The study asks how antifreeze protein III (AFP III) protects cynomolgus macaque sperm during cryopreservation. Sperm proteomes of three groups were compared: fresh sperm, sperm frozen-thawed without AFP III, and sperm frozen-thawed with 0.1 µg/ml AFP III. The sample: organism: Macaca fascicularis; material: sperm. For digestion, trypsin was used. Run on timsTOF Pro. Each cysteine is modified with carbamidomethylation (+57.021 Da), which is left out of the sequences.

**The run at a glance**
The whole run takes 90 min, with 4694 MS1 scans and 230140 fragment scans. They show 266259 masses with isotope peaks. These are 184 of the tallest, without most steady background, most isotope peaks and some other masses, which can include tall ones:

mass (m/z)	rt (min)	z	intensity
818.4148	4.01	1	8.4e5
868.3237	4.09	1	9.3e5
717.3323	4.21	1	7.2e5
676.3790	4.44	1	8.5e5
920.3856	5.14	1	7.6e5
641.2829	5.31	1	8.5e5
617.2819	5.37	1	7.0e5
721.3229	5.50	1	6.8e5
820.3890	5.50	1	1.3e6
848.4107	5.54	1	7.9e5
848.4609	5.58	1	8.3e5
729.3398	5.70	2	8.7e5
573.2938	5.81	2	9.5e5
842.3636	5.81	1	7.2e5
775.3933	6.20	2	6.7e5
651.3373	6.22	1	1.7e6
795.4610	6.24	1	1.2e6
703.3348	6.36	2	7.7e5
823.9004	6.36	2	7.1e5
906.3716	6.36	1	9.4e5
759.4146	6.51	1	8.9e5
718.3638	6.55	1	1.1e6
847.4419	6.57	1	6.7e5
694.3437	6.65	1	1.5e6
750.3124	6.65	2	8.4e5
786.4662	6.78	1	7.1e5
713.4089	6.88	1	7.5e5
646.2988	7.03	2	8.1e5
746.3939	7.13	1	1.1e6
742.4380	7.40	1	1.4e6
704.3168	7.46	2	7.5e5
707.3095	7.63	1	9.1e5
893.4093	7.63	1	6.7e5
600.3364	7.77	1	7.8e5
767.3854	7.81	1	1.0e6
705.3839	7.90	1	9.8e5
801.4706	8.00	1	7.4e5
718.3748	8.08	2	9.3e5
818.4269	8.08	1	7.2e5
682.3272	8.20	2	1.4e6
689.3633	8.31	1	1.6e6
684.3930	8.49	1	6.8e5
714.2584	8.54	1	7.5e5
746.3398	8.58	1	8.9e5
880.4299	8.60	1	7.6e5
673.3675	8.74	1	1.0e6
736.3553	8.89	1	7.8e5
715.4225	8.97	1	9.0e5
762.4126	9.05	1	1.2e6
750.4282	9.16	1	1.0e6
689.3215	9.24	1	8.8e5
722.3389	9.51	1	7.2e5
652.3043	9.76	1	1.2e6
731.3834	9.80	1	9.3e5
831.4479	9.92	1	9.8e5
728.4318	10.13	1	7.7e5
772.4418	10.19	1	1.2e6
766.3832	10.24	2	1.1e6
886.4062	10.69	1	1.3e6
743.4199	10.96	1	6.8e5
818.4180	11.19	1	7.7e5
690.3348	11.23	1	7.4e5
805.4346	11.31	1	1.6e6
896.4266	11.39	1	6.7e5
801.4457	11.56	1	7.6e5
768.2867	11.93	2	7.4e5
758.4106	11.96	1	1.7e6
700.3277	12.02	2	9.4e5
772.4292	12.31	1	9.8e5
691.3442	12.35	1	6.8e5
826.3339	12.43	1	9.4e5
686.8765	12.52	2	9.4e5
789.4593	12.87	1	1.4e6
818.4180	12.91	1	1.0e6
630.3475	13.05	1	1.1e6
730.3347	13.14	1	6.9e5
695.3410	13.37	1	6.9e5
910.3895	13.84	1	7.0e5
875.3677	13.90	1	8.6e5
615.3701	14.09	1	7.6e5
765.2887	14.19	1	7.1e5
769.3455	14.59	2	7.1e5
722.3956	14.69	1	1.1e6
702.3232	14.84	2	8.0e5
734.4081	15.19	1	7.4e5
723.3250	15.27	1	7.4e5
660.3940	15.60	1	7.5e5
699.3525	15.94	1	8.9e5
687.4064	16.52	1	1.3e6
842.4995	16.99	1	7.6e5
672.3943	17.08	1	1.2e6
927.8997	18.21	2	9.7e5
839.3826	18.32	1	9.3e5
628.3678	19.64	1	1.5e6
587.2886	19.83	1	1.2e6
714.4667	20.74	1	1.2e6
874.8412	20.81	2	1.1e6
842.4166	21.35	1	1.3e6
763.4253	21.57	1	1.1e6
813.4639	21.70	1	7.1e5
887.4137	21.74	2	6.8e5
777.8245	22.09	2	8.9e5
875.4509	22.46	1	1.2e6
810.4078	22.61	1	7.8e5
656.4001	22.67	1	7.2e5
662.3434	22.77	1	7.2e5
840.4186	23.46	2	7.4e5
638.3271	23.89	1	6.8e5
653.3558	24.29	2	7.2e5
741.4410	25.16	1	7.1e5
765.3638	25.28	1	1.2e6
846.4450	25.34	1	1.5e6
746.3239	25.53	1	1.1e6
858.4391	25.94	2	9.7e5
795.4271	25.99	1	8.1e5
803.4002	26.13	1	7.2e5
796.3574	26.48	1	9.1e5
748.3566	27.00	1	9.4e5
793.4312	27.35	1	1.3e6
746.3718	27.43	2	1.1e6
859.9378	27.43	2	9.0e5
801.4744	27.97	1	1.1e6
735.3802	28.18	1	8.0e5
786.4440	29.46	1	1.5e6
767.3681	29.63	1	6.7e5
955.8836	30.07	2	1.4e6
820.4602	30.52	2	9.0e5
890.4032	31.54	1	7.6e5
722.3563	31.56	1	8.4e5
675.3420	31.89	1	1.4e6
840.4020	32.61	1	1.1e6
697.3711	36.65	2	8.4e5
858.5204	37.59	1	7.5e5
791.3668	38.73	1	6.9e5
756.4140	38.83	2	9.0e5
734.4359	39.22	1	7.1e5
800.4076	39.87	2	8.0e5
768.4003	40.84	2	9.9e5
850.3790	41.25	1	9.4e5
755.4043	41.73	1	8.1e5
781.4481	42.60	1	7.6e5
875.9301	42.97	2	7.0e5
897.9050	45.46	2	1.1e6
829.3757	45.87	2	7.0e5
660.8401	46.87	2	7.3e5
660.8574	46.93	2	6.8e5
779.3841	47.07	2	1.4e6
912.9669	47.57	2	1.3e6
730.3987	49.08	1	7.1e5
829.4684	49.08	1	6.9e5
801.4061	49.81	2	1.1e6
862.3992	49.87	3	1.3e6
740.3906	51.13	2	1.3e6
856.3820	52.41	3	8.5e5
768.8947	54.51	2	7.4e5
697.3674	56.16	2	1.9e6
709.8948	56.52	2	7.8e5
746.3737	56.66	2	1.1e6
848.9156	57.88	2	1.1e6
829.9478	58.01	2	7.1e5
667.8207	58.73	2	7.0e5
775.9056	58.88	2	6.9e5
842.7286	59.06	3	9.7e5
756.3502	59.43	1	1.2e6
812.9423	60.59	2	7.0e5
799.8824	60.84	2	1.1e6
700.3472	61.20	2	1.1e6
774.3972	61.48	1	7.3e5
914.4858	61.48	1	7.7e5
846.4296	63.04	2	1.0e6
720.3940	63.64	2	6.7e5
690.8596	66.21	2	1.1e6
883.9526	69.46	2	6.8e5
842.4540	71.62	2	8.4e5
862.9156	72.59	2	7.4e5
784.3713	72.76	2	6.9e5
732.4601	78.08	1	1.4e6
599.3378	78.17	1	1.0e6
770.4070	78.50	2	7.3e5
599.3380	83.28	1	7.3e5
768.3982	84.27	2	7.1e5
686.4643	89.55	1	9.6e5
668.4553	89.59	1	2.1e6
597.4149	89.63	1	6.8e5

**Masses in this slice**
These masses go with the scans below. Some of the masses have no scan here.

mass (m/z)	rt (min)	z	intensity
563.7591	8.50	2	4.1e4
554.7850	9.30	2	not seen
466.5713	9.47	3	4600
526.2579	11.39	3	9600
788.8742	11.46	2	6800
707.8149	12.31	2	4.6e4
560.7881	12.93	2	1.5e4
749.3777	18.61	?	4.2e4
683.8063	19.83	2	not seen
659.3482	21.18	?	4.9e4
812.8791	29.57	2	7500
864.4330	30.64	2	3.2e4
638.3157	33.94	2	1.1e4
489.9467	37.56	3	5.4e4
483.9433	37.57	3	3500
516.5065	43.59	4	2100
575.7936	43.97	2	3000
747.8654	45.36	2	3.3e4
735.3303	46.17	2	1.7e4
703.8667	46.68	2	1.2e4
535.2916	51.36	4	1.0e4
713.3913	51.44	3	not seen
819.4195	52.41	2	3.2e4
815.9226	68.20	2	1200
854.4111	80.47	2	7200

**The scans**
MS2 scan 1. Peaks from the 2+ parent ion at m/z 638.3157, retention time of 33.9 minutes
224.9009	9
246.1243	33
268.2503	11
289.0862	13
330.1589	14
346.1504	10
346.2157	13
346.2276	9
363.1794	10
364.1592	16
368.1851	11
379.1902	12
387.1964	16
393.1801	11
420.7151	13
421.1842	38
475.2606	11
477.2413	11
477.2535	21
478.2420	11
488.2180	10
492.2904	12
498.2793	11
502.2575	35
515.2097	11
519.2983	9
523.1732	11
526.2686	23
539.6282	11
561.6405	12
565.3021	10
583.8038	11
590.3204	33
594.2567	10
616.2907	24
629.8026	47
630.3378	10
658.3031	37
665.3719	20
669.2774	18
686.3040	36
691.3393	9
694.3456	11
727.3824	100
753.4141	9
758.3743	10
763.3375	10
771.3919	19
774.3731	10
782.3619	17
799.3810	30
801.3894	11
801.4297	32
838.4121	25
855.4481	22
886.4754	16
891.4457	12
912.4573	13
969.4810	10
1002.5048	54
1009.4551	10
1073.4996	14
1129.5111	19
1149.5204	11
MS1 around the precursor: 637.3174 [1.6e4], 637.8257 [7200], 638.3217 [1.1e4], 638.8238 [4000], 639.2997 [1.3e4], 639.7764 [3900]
Call: CLFQHILCGK (confidence 0.99)
Assignments:
y3+	364.1592
y4+	477.2413
y5+	590.3204
y6+	727.3824
y8+	1002.5048
b3+	421.1842
b5+	686.3040
b6+	799.3810
b7+	912.4573
b9+	1129.5111
y3-H2O+	346.1504
y7-NH3+	838.4121
b5-NH3+	669.2774
b6-NH3+	782.3619
a2+	246.1243
a5+	658.3031
a6+	771.3919
prec-NH3++	629.8026
int. LFQH	526.2686

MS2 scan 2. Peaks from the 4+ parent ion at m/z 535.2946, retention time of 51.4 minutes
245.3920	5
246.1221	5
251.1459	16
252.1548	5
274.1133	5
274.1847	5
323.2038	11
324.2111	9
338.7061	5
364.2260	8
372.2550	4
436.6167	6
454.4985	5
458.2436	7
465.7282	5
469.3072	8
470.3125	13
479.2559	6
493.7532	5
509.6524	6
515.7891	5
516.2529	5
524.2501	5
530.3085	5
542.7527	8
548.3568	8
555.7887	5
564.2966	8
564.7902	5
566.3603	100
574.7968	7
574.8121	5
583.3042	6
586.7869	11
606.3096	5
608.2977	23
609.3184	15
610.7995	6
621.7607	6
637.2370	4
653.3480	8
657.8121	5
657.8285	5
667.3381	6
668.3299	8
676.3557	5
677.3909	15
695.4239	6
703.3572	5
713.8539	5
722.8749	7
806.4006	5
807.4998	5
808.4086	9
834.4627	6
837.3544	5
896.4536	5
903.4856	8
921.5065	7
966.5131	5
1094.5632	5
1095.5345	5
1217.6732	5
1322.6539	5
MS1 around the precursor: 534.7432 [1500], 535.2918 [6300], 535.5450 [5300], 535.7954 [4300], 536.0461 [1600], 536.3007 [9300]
Call: LHIDEILSHSWLQPPKPK (confidence 0.99)
Assignments:
y3+	372.2550
y4+	469.3072
y5+	566.3603
y7+	807.4998
y10+	1217.6732
b2+	251.1459
b3+	364.2260
b4+	479.2559
b5+	608.2977
b7+	834.4627
b12++	722.8749
y6-NH3+	677.3909
b8-H2O+	903.4856
int. SW-CO	246.1221
int. SW	274.1133
int. PPK	323.2038

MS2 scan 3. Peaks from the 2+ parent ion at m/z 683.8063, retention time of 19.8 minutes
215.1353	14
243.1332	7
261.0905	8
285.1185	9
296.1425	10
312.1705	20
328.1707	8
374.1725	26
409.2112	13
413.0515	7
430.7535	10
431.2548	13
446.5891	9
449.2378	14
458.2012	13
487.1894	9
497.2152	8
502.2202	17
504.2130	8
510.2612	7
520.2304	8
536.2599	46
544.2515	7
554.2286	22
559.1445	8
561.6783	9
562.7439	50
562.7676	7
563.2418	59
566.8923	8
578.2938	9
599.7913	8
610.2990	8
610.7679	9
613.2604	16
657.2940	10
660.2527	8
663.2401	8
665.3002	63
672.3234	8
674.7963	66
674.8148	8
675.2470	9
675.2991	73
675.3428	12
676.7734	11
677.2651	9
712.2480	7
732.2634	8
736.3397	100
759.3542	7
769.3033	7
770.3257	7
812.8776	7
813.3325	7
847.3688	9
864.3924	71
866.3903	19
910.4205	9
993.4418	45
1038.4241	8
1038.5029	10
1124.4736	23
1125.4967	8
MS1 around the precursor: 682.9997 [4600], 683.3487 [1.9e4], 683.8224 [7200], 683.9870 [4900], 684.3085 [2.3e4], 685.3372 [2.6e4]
Call: ELMEQAESHHR (confidence 0.99)
Assignments:
y2+	312.1705
y3+	449.2378
y4+	536.2599
y5+	665.3002
y6+	736.3397
y7+	864.3924
y8+	993.4418
y8++	497.2152
y9+	1124.4736
y9++	562.7439
b2+	243.1332
b3+	374.1725
y7-NH3+	847.3688
y9-NH3++	554.2286
y10-NH3++	610.7679
b5-H2O+	613.2604
b7-H2O+	813.3325
b9-NH3+	1038.4241
a2+	215.1353
prec-H2O++	674.8148
prec-NH3++	675.2991
y9++ iso1	563.2418

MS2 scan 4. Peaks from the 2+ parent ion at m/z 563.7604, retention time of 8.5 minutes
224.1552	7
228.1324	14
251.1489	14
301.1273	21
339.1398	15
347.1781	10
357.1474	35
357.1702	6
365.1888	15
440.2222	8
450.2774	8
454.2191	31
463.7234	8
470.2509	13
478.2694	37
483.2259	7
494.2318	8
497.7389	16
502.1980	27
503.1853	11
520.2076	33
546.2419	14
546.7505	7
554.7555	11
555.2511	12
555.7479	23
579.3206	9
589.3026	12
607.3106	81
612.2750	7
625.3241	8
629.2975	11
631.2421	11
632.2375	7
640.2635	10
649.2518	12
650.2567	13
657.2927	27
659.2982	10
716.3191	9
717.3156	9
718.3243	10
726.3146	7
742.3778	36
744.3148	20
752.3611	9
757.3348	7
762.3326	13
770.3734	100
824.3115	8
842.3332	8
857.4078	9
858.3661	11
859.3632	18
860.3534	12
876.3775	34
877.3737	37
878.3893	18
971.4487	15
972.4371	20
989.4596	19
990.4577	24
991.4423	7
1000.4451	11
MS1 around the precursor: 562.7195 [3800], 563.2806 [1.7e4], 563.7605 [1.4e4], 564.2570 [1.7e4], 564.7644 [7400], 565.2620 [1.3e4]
Call: HLNLEYHSN (confidence 0.99)
Assignments:
y3+	357.1474
y4+	520.2076
y5+	649.2518
y6+	762.3326
y7+	876.3775
y8+	989.4596
b2+	251.1489
b3+	365.1888
b4+	478.2694
b5+	607.3106
b6+	770.3734
b7++	454.2191
b8++	497.7389
y3-H2O+	339.1398
y4-H2O+	502.1980
y4-NH3+	503.1853
y5-H2O+	631.2421
y6-H2O+	744.3148
y7-H2O+	858.3661
y7-NH3+	859.3632
y8-H2O+	971.4487
y8-NH3+	972.4371
b3-H2O+	347.1781
b5-H2O+	589.3026
b6-H2O+	752.3611
a4+	450.2774
a5+	579.3206
a6+	742.3778
prec-H2O++	554.7555
prec-NH3++	555.2511
int. LN	228.1324
int. YH	301.1273
int. NLE	357.1702
y7+ iso1	877.3737

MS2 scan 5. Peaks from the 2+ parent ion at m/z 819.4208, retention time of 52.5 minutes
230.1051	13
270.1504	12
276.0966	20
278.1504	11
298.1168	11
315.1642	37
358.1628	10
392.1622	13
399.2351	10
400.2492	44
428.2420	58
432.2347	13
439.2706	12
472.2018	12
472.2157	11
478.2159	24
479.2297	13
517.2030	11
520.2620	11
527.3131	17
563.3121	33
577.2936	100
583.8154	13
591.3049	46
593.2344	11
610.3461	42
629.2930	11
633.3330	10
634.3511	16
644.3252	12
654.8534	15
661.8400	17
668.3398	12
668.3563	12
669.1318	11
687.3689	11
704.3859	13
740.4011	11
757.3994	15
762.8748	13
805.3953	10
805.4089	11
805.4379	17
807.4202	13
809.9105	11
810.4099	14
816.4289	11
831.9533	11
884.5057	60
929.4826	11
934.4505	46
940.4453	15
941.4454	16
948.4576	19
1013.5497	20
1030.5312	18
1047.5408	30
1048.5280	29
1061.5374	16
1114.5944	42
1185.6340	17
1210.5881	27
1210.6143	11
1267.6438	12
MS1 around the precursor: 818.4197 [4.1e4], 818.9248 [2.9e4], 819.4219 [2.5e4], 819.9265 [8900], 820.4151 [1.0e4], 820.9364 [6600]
Call: LSNIYIEDIPMTTK (confidence 0.99)
Assignments:
y5+	577.2936
y7+	805.4089
y8+	934.4505
y9+	1047.5408
y10+	1210.6143
y13++	762.8748
b3+	315.1642
b4+	428.2420
b5+	591.3049
b6+	704.3859
b8+	948.4576
b9+	1061.5374
y9-NH3+	1030.5312
b6-NH3+	687.3689
b7-NH3+	816.4289
a4+	400.2492
a5+	563.3121
prec-H2O++	810.4099

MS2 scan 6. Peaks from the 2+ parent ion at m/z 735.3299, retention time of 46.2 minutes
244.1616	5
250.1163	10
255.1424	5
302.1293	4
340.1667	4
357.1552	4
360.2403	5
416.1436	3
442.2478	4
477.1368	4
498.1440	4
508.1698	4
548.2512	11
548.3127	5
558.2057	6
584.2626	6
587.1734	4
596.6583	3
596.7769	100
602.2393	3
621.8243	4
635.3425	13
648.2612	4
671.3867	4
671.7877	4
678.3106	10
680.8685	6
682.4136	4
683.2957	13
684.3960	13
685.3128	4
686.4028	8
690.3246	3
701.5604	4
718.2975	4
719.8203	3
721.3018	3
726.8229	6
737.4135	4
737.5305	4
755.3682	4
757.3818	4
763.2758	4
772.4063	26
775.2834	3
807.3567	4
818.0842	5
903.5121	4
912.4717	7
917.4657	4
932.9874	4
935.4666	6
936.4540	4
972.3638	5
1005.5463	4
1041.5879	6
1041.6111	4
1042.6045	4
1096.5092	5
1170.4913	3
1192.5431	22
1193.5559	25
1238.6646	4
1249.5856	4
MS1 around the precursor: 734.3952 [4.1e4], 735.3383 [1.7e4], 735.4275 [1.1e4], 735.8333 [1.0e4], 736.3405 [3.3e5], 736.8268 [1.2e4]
Call: NYPCYHSYLPR (confidence 0.99)
Assignments:
y4+	548.3127
y5+	635.3425
y6+	772.4063
y7+	935.4666
y8++	548.2512
y9+	1192.5431
y9++	596.7769
y10++	678.3106
b10++	648.2612
y2-NH3+	255.1424
y6-NH3+	755.3682
y7-H2O+	917.4657
b3-H2O+	357.1552
a2+	250.1163
prec-NH3++	726.8229
int. PCYH	558.2057
y9+ iso1	1193.5559

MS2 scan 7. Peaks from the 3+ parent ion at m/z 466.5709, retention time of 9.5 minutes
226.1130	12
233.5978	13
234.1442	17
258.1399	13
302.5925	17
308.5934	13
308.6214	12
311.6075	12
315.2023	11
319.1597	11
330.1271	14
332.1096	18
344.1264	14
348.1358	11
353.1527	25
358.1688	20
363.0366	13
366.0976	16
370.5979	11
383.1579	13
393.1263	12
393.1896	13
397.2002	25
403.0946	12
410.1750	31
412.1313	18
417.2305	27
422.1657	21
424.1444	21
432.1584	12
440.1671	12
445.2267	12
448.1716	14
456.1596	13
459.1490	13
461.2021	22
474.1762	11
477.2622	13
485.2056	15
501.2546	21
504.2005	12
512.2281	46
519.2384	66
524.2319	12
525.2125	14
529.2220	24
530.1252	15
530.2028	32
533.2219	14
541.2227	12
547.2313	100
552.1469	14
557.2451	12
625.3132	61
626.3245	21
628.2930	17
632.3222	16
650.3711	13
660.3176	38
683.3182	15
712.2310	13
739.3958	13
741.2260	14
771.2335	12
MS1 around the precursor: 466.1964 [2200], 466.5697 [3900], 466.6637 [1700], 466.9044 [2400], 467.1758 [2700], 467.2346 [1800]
Call: TNHGHILLDYSK (confidence 0.99)
Assignments:
y2+	234.1442
y3+	397.2002
y4+	512.2281
y5+	625.3132
b3+	353.1527
b4+	410.1750
b5+	547.2313
b6+	660.3176
b9++	501.2546
y7-H2O++	417.2305
b5-H2O+	529.2220
b5-NH3+	530.2028
a5+	519.2384
a6+	632.3222
int. HGHI	445.2267

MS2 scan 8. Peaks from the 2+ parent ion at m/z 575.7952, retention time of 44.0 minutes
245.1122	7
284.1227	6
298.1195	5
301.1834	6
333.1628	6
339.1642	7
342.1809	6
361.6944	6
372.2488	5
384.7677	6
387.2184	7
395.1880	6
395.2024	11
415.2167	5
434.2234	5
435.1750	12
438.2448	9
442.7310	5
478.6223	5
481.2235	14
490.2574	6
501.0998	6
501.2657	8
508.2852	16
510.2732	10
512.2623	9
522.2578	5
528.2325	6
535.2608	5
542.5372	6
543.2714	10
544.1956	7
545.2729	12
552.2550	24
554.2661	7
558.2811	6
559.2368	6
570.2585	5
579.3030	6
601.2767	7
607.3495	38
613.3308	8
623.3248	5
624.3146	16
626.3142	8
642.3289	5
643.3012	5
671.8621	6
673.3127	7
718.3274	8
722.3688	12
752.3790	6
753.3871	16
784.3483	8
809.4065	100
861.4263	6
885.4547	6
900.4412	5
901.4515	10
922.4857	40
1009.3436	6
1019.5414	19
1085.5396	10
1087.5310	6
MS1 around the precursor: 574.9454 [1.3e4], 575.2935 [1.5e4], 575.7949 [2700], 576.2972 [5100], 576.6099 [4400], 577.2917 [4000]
Call: MPLSDVLYGR (confidence 0.99)
Assignments:
y3+	395.2024
y4+	508.2852
y5+	607.3495
y6+	722.3688
y6++	361.6944
y7+	809.4065
y8+	922.4857
y9+	1019.5414
y9++	510.2732
b3+	342.1809
b6+	643.3012
y9-H2O++	501.2657
b8-H2O+	901.4515
int. LSDV	415.2167
int. PLSDV	512.2623

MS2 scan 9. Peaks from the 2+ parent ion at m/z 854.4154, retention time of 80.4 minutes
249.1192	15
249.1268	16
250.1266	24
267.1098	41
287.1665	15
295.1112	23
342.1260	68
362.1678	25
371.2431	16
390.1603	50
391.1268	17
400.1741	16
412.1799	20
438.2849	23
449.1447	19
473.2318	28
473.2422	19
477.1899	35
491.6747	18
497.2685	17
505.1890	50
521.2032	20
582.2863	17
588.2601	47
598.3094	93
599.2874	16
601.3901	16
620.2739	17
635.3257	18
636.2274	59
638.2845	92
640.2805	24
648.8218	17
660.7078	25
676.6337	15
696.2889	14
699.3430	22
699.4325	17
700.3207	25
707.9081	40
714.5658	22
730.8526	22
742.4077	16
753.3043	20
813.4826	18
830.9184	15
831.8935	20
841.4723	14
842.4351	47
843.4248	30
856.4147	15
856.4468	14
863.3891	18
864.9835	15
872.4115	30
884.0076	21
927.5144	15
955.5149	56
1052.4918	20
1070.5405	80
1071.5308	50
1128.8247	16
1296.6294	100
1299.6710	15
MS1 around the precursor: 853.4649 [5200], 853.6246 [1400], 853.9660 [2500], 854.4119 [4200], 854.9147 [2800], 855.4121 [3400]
Call: VVAVNDPFIDPEYMV (confidence 0.85)
Assignments:
y2+	249.1268
y3+	412.1799
y5+	638.2845
y6+	753.3043
b6+	598.3094
b8+	842.4351
b9+	955.5149
b10+	1070.5405
b12+	1296.6294
y5-H2O+	620.2739
a9+	927.5144
int. DPE	342.1260
int. PEY	390.1603
int. DPFI	473.2318
int. DPEY	505.1890
int. PEYM	521.2032

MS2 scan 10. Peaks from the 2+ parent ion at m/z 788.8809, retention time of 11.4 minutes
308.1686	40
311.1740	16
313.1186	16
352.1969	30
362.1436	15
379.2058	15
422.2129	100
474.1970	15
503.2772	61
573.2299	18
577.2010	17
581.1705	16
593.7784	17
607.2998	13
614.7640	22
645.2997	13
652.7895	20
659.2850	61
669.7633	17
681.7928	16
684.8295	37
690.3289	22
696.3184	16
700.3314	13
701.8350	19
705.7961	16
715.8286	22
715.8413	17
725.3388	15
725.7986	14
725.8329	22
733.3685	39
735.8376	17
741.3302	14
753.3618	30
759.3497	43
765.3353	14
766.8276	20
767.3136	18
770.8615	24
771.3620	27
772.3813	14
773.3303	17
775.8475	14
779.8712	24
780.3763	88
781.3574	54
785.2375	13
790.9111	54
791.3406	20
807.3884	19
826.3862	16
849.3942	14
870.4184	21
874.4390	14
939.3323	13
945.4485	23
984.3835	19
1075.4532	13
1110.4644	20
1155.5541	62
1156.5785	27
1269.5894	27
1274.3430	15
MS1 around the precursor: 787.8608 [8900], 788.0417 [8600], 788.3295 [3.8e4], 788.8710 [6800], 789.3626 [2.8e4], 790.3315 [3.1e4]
Call: AHVNPSTHTENELK (confidence 0.99)
Assignments:
y4+	503.2772
y6+	733.3685
y7+	870.4184
y10+	1155.5541
y11+	1269.5894
y12++	684.8295
y13++	753.3618
b3+	308.1686
b4+	422.2129
b9+	945.4485
b12++	659.2850
b13++	715.8413
b7-NH3+	690.3289
b8-H2O+	826.3862
prec-H2O++	779.8712
prec-NH3++	780.3763

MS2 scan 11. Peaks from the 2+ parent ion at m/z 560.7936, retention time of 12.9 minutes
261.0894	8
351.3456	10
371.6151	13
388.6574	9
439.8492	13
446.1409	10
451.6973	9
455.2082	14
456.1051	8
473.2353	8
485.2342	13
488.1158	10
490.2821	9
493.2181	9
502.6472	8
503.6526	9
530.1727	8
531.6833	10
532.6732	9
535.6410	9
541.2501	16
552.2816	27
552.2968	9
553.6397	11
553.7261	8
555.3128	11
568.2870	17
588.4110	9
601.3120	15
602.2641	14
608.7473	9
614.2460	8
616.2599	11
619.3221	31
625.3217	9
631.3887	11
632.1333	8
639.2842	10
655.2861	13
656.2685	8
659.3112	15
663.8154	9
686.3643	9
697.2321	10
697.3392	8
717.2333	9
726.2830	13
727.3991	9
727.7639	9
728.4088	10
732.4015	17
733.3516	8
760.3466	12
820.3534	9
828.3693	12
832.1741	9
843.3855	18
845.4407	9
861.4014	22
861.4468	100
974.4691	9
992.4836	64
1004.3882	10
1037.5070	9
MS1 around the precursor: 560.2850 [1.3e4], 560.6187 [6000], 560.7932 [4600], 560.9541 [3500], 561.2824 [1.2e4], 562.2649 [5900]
Call: KMELEETIK (confidence 0.99)
Assignments:
y4+	490.2821
y5+	619.3221
y6+	732.4015
y7+	861.4468
y8+	992.4836
b6+	760.3466
b7+	861.4014
b8+	974.4691
y5-H2O+	601.3120
b4-NH3+	485.2342
b7-H2O+	843.3855
prec-NH3++	552.2816

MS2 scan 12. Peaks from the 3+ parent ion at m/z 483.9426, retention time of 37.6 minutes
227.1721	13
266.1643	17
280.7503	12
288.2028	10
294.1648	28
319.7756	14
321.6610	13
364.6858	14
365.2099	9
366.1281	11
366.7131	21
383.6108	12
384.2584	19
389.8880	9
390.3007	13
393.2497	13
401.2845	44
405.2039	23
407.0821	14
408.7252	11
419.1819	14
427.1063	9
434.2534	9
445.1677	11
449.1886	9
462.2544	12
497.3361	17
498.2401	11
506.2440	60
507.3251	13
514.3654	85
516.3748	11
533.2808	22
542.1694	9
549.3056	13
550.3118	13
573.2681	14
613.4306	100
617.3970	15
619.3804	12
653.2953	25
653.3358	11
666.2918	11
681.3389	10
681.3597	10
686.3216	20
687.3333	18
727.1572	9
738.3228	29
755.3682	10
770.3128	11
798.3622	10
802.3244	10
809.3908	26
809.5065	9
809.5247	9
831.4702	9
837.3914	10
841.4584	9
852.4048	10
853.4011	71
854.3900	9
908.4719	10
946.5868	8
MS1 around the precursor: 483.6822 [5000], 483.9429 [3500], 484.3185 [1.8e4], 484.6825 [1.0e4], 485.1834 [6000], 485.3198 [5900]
Call: RHPDYS(-18.01)VVLLLR (confidence 0.85)
Assignments:
y2+	288.2028
y3+	401.2845
y4+	514.3654
y5+	613.4306
b2+	294.1648
b4+	506.2440
b6+	738.3228
b7+	837.3914
y3-NH3+	384.2584
y4-NH3+	497.3361
int. PDYS(-18.01)	445.1677

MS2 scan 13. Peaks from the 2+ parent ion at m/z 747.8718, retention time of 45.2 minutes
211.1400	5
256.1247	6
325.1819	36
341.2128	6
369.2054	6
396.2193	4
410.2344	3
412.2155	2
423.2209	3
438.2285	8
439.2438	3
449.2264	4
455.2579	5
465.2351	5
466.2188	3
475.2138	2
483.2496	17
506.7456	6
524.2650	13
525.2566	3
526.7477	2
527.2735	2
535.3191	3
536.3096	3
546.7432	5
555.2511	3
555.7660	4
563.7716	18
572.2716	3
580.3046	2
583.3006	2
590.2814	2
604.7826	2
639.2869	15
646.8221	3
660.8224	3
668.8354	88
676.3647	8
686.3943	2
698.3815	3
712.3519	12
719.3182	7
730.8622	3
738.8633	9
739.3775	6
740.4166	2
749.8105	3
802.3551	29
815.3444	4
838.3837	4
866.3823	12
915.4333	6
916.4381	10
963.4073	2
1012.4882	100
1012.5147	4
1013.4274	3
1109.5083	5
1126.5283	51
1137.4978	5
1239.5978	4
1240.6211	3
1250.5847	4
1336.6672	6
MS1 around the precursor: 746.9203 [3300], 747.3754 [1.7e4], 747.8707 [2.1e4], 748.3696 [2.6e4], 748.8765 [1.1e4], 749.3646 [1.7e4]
Call: ASPINPLYDTEFK (confidence 0.99)
Assignments:
y3+	423.2209
y4+	524.2650
y5+	639.2869
y6+	802.3551
y7+	915.4333
y8+	1012.4882
y8++	506.7456
y9+	1126.5283
y9++	563.7716
y10+	1239.5978
y11+	1336.6672
y11++	668.8354
y12++	712.3519
b3+	256.1247
b4+	369.2054
b5+	483.2496
b6+	580.3046
y9-NH3+	1109.5083
y9-NH3++	555.2511
b5-H2O+	465.2351
b5-NH3+	466.2188
b7-NH3+	676.3647
a4+	341.2128
a5+	455.2579
prec-H2O++	738.8633
int. PI	211.1400
int. PIN	325.1819
int. SPIN	412.2155
int. PINPL	535.3191
int. PINPLY	698.3815
int. PLYDTE	719.3182

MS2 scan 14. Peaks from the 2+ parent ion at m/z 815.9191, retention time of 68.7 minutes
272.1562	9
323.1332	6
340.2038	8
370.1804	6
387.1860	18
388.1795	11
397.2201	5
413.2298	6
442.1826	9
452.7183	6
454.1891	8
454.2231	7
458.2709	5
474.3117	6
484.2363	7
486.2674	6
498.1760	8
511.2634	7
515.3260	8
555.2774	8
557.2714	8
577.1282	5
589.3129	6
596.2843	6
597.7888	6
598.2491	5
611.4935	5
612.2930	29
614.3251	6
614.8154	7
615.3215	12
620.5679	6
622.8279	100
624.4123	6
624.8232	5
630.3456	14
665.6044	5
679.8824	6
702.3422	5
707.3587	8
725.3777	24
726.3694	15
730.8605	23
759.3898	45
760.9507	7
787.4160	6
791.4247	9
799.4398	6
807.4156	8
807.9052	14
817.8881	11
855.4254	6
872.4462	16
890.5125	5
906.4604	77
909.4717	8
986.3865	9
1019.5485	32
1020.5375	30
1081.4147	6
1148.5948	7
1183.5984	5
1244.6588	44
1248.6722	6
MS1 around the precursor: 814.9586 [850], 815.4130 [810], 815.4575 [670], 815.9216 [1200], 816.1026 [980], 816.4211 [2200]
Call: GITDPQLFEDLINR (confidence 0.99)
Assignments:
y4+	515.3260
y5+	630.3456
y6+	759.3898
y7+	906.4604
y8+	1019.5485
y10+	1244.6588
y10++	622.8279
y12++	730.8605
y13++	787.4160
b3+	272.1562
b4+	387.1860
b5+	484.2363
b6+	612.2930
b7+	725.3777
b8+	872.4462
y10-NH3++	614.3251
b7-H2O+	707.3587
b8-NH3+	855.4254
prec-NH3++	807.4156
int. DPQL	454.2231
int. PQLF	486.2674

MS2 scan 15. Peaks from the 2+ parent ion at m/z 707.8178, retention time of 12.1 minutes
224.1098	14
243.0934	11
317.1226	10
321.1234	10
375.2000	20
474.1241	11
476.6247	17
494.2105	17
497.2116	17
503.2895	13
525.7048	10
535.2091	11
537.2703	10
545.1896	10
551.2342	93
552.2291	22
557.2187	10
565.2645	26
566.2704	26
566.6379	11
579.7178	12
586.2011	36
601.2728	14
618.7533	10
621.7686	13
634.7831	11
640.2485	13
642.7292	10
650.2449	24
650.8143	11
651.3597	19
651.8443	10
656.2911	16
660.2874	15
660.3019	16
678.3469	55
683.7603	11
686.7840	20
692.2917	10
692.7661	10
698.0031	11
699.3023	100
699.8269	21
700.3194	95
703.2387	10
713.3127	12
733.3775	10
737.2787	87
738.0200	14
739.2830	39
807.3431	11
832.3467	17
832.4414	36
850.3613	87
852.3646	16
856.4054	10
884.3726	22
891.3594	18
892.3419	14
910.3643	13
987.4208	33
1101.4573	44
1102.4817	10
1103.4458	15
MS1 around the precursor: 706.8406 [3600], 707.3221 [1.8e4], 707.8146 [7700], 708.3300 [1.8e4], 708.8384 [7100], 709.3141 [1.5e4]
Call: DVVNHLSCDEAR (confidence 0.99)
Assignments:
y5+	650.2449
y6+	737.2787
y7+	850.3613
y8+	987.4208
y8++	494.2105
y9+	1101.4573
y9++	551.2342
b5+	565.2645
b6+	678.3469
y7-H2O+	832.3467
a5+	537.2703
prec-NH3++	699.3023

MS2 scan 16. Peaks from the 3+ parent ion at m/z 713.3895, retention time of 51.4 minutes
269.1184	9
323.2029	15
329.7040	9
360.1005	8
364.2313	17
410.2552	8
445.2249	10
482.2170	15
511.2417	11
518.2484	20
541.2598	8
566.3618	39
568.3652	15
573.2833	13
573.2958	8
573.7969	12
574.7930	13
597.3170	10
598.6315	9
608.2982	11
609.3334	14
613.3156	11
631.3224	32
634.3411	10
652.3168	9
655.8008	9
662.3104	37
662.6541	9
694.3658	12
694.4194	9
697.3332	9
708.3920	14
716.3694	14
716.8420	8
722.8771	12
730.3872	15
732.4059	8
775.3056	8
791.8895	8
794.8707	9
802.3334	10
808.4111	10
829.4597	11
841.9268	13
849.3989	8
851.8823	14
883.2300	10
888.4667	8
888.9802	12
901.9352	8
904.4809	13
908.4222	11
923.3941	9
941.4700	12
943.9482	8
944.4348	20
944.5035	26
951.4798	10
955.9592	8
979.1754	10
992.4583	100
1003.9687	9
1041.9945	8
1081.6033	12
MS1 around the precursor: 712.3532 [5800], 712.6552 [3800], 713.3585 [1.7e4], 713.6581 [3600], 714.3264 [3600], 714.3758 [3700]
The same neutral mass as scan 2, at another charge and at about the same time. Shared peaks include scan 2's b3+, b5+, b12++ and y5+.
Call: LHIDEILSHSWLQPPKPK (confidence 0.90)
Assignments:
y5+	566.3618
y6+	694.4194
y10++	609.3334
y16++	944.5035
b3+	364.2313
b5+	608.2982
b10++	573.2958
b12++	722.8771

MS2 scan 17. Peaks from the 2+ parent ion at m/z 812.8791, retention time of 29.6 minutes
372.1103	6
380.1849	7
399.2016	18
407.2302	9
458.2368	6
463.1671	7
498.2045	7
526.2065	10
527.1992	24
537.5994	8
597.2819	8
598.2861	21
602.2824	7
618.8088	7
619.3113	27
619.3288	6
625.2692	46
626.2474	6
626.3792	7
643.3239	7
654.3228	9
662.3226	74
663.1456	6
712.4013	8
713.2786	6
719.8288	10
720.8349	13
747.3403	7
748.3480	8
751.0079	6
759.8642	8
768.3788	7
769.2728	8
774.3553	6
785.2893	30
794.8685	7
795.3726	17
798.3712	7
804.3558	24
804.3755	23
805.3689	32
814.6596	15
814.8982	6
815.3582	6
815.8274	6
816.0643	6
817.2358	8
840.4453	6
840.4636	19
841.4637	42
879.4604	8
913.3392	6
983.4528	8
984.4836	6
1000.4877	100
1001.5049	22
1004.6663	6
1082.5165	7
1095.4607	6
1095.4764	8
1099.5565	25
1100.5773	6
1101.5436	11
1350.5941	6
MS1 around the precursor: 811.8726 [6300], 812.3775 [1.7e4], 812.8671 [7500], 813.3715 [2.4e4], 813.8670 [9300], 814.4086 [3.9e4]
Call: WDSHVCGASLLSHR (confidence 0.90)
Assignments:
y3+	399.2016
y6+	712.4013
y8+	840.4636
y9+	1000.4877
y10+	1099.5565
y11++	618.8088
y12++	662.3226
y13++	719.8288
b4+	526.2065
b5+	625.2692
b6+	785.2893
b8+	913.3392
y9-NH3+	983.4528
y10-NH3+	1082.5165
b10-H2O+	1095.4607
a4+	498.2045
prec-NH3++	804.3755

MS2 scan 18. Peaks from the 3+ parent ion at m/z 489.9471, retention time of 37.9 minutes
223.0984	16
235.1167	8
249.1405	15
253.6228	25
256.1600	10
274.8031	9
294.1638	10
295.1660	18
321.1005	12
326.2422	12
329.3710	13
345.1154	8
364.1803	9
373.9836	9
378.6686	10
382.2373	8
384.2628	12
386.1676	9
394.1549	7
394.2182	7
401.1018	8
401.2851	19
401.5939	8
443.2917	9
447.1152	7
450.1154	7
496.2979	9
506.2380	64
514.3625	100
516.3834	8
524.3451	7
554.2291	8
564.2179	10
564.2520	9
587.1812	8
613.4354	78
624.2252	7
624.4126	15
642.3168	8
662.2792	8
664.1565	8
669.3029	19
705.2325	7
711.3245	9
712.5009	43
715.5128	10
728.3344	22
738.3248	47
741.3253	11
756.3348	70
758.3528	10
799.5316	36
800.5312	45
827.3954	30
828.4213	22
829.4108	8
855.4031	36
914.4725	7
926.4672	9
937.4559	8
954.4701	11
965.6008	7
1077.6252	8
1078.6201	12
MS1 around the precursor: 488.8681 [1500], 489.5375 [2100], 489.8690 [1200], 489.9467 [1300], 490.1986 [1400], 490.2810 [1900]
Against scan 12, this peptide measures about 18.01 Da heavier. The peaks in common include scan 12's b2+, b4+, y3+, y4+ and y5+. Moved by the same mass: that scan's b6+ to 756.3348, b7+ to 855.4031.
Call: RHPDYSVVLLLR (confidence 0.99)
Assignments:
y3+	401.2851
y4+	514.3625
y5+	613.4354
y6+	712.5009
y7+	799.5316
y9+	1077.6252
b2+	294.1638
b4+	506.2380
b4++	253.6228
b5+	669.3029
b6+	756.3348
b6++	378.6686
b7+	855.4031
b8+	954.4701
y3-NH3+	384.2628
b6-H2O+	738.3248
b8-NH3+	937.4559
int. HP	235.1167
int. VLL	326.2422

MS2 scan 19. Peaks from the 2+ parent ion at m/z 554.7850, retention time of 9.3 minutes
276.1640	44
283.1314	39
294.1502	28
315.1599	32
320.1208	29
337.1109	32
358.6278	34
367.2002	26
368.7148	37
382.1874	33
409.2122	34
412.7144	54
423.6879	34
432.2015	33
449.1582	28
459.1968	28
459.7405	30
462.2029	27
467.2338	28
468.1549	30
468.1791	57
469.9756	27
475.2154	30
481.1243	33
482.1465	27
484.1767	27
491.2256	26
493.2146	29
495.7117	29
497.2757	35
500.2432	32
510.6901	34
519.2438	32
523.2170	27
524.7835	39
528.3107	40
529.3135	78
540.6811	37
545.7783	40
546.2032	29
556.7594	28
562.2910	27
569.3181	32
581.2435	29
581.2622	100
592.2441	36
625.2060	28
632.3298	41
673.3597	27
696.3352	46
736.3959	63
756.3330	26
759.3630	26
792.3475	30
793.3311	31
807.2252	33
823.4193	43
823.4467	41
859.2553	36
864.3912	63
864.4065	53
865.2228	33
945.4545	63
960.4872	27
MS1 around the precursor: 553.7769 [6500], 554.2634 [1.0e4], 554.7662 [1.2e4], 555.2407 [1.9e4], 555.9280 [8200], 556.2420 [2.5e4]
Call: DGISHAPNAVK (confidence 0.98)
Assignments:
y5+	528.3107
y7+	736.3959
y7++	368.7148
y8+	823.4467
y10++	497.2757
b6+	581.2622
b8+	792.3475
b9++	432.2015
b9-NH3++	423.6879
b10-NH3+	945.4545
prec-H2O++	545.7783

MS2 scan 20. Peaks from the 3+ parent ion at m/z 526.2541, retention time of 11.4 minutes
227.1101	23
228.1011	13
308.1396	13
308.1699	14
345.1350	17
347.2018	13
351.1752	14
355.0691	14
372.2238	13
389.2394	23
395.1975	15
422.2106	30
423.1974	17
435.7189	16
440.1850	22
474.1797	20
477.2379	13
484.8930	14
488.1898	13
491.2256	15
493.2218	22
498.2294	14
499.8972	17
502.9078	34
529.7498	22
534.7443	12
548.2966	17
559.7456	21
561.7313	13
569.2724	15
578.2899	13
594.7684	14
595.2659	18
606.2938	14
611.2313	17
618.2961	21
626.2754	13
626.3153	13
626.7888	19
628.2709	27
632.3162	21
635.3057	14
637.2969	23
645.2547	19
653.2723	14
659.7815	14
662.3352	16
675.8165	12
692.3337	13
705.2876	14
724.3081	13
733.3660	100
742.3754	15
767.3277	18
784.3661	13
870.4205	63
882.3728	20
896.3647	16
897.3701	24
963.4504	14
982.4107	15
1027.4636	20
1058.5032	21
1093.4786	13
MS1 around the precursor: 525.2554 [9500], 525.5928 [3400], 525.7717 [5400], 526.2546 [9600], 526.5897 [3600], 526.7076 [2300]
Same neutral mass as scan 10, at another charge and at about the same time. Recurring here: that scan's b3+, b4+, y6+ and y7+.
Call: AHVNPSTHTENELK (confidence 0.99)
Assignments:
y3+	389.2394
y5+	632.3162
y6+	733.3660
y7+	870.4205
y7++	435.7189
y9+	1058.5032
y9++	529.7498
y10++	578.2899
y11++	635.3057
b3+	308.1699
b4+	422.2106
b6+	606.2938
b11++	594.7684
y8-H2O++	477.2379
y10-H2O++	569.2724
y11-NH3++	626.7888
int. TEN	345.1350
int. HVN	351.1752
int. PSTH	423.1974
int. TENE	474.1797
b11++ iso1	595.2659

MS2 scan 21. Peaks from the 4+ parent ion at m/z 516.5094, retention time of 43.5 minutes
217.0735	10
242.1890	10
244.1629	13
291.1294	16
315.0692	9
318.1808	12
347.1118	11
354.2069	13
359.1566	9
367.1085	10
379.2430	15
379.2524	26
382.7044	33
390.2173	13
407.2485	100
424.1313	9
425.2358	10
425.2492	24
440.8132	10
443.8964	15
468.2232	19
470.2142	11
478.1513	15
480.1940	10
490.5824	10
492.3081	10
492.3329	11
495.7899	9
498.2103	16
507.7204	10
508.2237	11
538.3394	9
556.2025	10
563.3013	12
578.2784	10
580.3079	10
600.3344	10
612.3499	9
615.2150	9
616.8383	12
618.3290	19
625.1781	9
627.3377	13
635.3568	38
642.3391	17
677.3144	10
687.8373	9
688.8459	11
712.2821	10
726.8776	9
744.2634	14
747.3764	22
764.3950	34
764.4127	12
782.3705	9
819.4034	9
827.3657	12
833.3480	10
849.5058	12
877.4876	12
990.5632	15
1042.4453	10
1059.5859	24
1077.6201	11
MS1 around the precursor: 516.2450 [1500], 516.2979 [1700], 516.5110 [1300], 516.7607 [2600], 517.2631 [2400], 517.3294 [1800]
Call: RLHIDEILSHCWMQPK (confidence 0.99)
Assignments:
y2+	244.1629
b3+	407.2485
b5+	635.3568
b5++	318.1808
b6+	764.4127
b6++	382.7044
b7+	877.4876
b8+	990.5632
b8++	495.7899
b9+	1077.6201
b11++	687.8373
b3-NH3+	390.2173
b5-NH3+	618.3290
b6-NH3+	747.3764
b9-H2O+	1059.5859
a3+	379.2524
int. CWM	478.1513
int. LSHC	498.2103
int. HCWM	615.2150

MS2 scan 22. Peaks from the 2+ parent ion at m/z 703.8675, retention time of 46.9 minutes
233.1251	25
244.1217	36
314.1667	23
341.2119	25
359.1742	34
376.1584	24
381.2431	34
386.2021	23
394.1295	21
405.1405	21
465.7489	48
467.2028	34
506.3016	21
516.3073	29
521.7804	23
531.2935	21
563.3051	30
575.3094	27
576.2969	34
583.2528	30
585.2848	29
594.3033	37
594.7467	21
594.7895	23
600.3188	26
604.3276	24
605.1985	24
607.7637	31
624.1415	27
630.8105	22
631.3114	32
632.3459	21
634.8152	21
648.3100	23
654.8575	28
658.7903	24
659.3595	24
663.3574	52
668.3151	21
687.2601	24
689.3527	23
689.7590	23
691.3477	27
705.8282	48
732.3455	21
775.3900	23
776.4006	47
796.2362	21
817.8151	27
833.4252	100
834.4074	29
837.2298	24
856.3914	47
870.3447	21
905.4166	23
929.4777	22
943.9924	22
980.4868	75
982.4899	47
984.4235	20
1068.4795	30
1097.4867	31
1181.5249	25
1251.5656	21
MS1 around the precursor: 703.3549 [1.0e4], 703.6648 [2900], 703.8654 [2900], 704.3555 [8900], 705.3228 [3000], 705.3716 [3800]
Call: IAEIFGNPNYLR (confidence 0.70)
Assignments:
y6+	776.4006
y7+	833.4252
y8+	980.4868
b3+	314.1667

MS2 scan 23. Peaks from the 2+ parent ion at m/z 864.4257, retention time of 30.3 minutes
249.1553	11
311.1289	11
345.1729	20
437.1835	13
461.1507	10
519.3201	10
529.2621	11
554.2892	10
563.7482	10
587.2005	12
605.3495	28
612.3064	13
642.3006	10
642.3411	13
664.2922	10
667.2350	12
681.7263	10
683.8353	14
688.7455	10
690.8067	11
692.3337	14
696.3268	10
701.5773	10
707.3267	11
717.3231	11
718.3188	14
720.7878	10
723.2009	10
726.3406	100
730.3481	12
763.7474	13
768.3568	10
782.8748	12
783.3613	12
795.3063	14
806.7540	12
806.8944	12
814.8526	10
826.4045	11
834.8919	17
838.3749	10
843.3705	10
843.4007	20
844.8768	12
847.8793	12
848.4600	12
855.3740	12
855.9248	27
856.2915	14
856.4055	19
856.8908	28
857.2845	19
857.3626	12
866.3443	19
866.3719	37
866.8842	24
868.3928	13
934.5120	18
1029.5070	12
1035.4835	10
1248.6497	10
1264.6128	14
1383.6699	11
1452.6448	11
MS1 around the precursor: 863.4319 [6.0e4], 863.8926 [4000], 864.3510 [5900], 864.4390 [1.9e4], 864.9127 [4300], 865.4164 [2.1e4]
Call: KTDPSLGATSASFNFGK (confidence 0.90)
Assignments:
y5+	612.3064
y14+	1383.6699
y14++	692.3337
b3+	345.1729
b5+	529.2621
b6+	642.3411
b11+	1029.5070
y14-NH3++	683.8353

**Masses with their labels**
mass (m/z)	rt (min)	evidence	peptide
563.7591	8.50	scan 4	HLNLEYHSN
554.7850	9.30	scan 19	DGISHAPNAVK
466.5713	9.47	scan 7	TNHGHILLDYSK
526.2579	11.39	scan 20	AHVNPSTHTENELK
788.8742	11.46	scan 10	AHVNPSTHTENELK
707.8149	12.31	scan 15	DVVNHLSCDEAR
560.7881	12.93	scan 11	KMELEETIK
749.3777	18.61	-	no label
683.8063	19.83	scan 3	ELMEQAESHHR
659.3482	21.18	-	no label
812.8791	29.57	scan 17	WDSHVCGASLLSHR
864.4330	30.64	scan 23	KTDPSLGATSASFNFGK
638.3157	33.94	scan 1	CLFQHILCGK
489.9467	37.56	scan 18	RHPDYSVVLLLR
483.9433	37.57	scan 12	RHPDYS(-18.01)VVLLLR
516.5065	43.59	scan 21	RLHIDEILSHCWMQPK
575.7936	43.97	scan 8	MPLSDVLYGR
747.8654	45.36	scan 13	ASPINPLYDTEFK
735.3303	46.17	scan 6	NYPCYHSYLPR
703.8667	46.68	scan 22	IAEIFGNPNYLR (uncertain)
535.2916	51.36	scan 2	LHIDEILSHSWLQPPKPK
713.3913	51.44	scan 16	LHIDEILSHSWLQPPKPK
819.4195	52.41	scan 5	LSNIYIEDIPMTTK
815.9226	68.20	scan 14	GITDPQLFEDLINR
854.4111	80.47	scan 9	VVAVNDPFIDPEYMV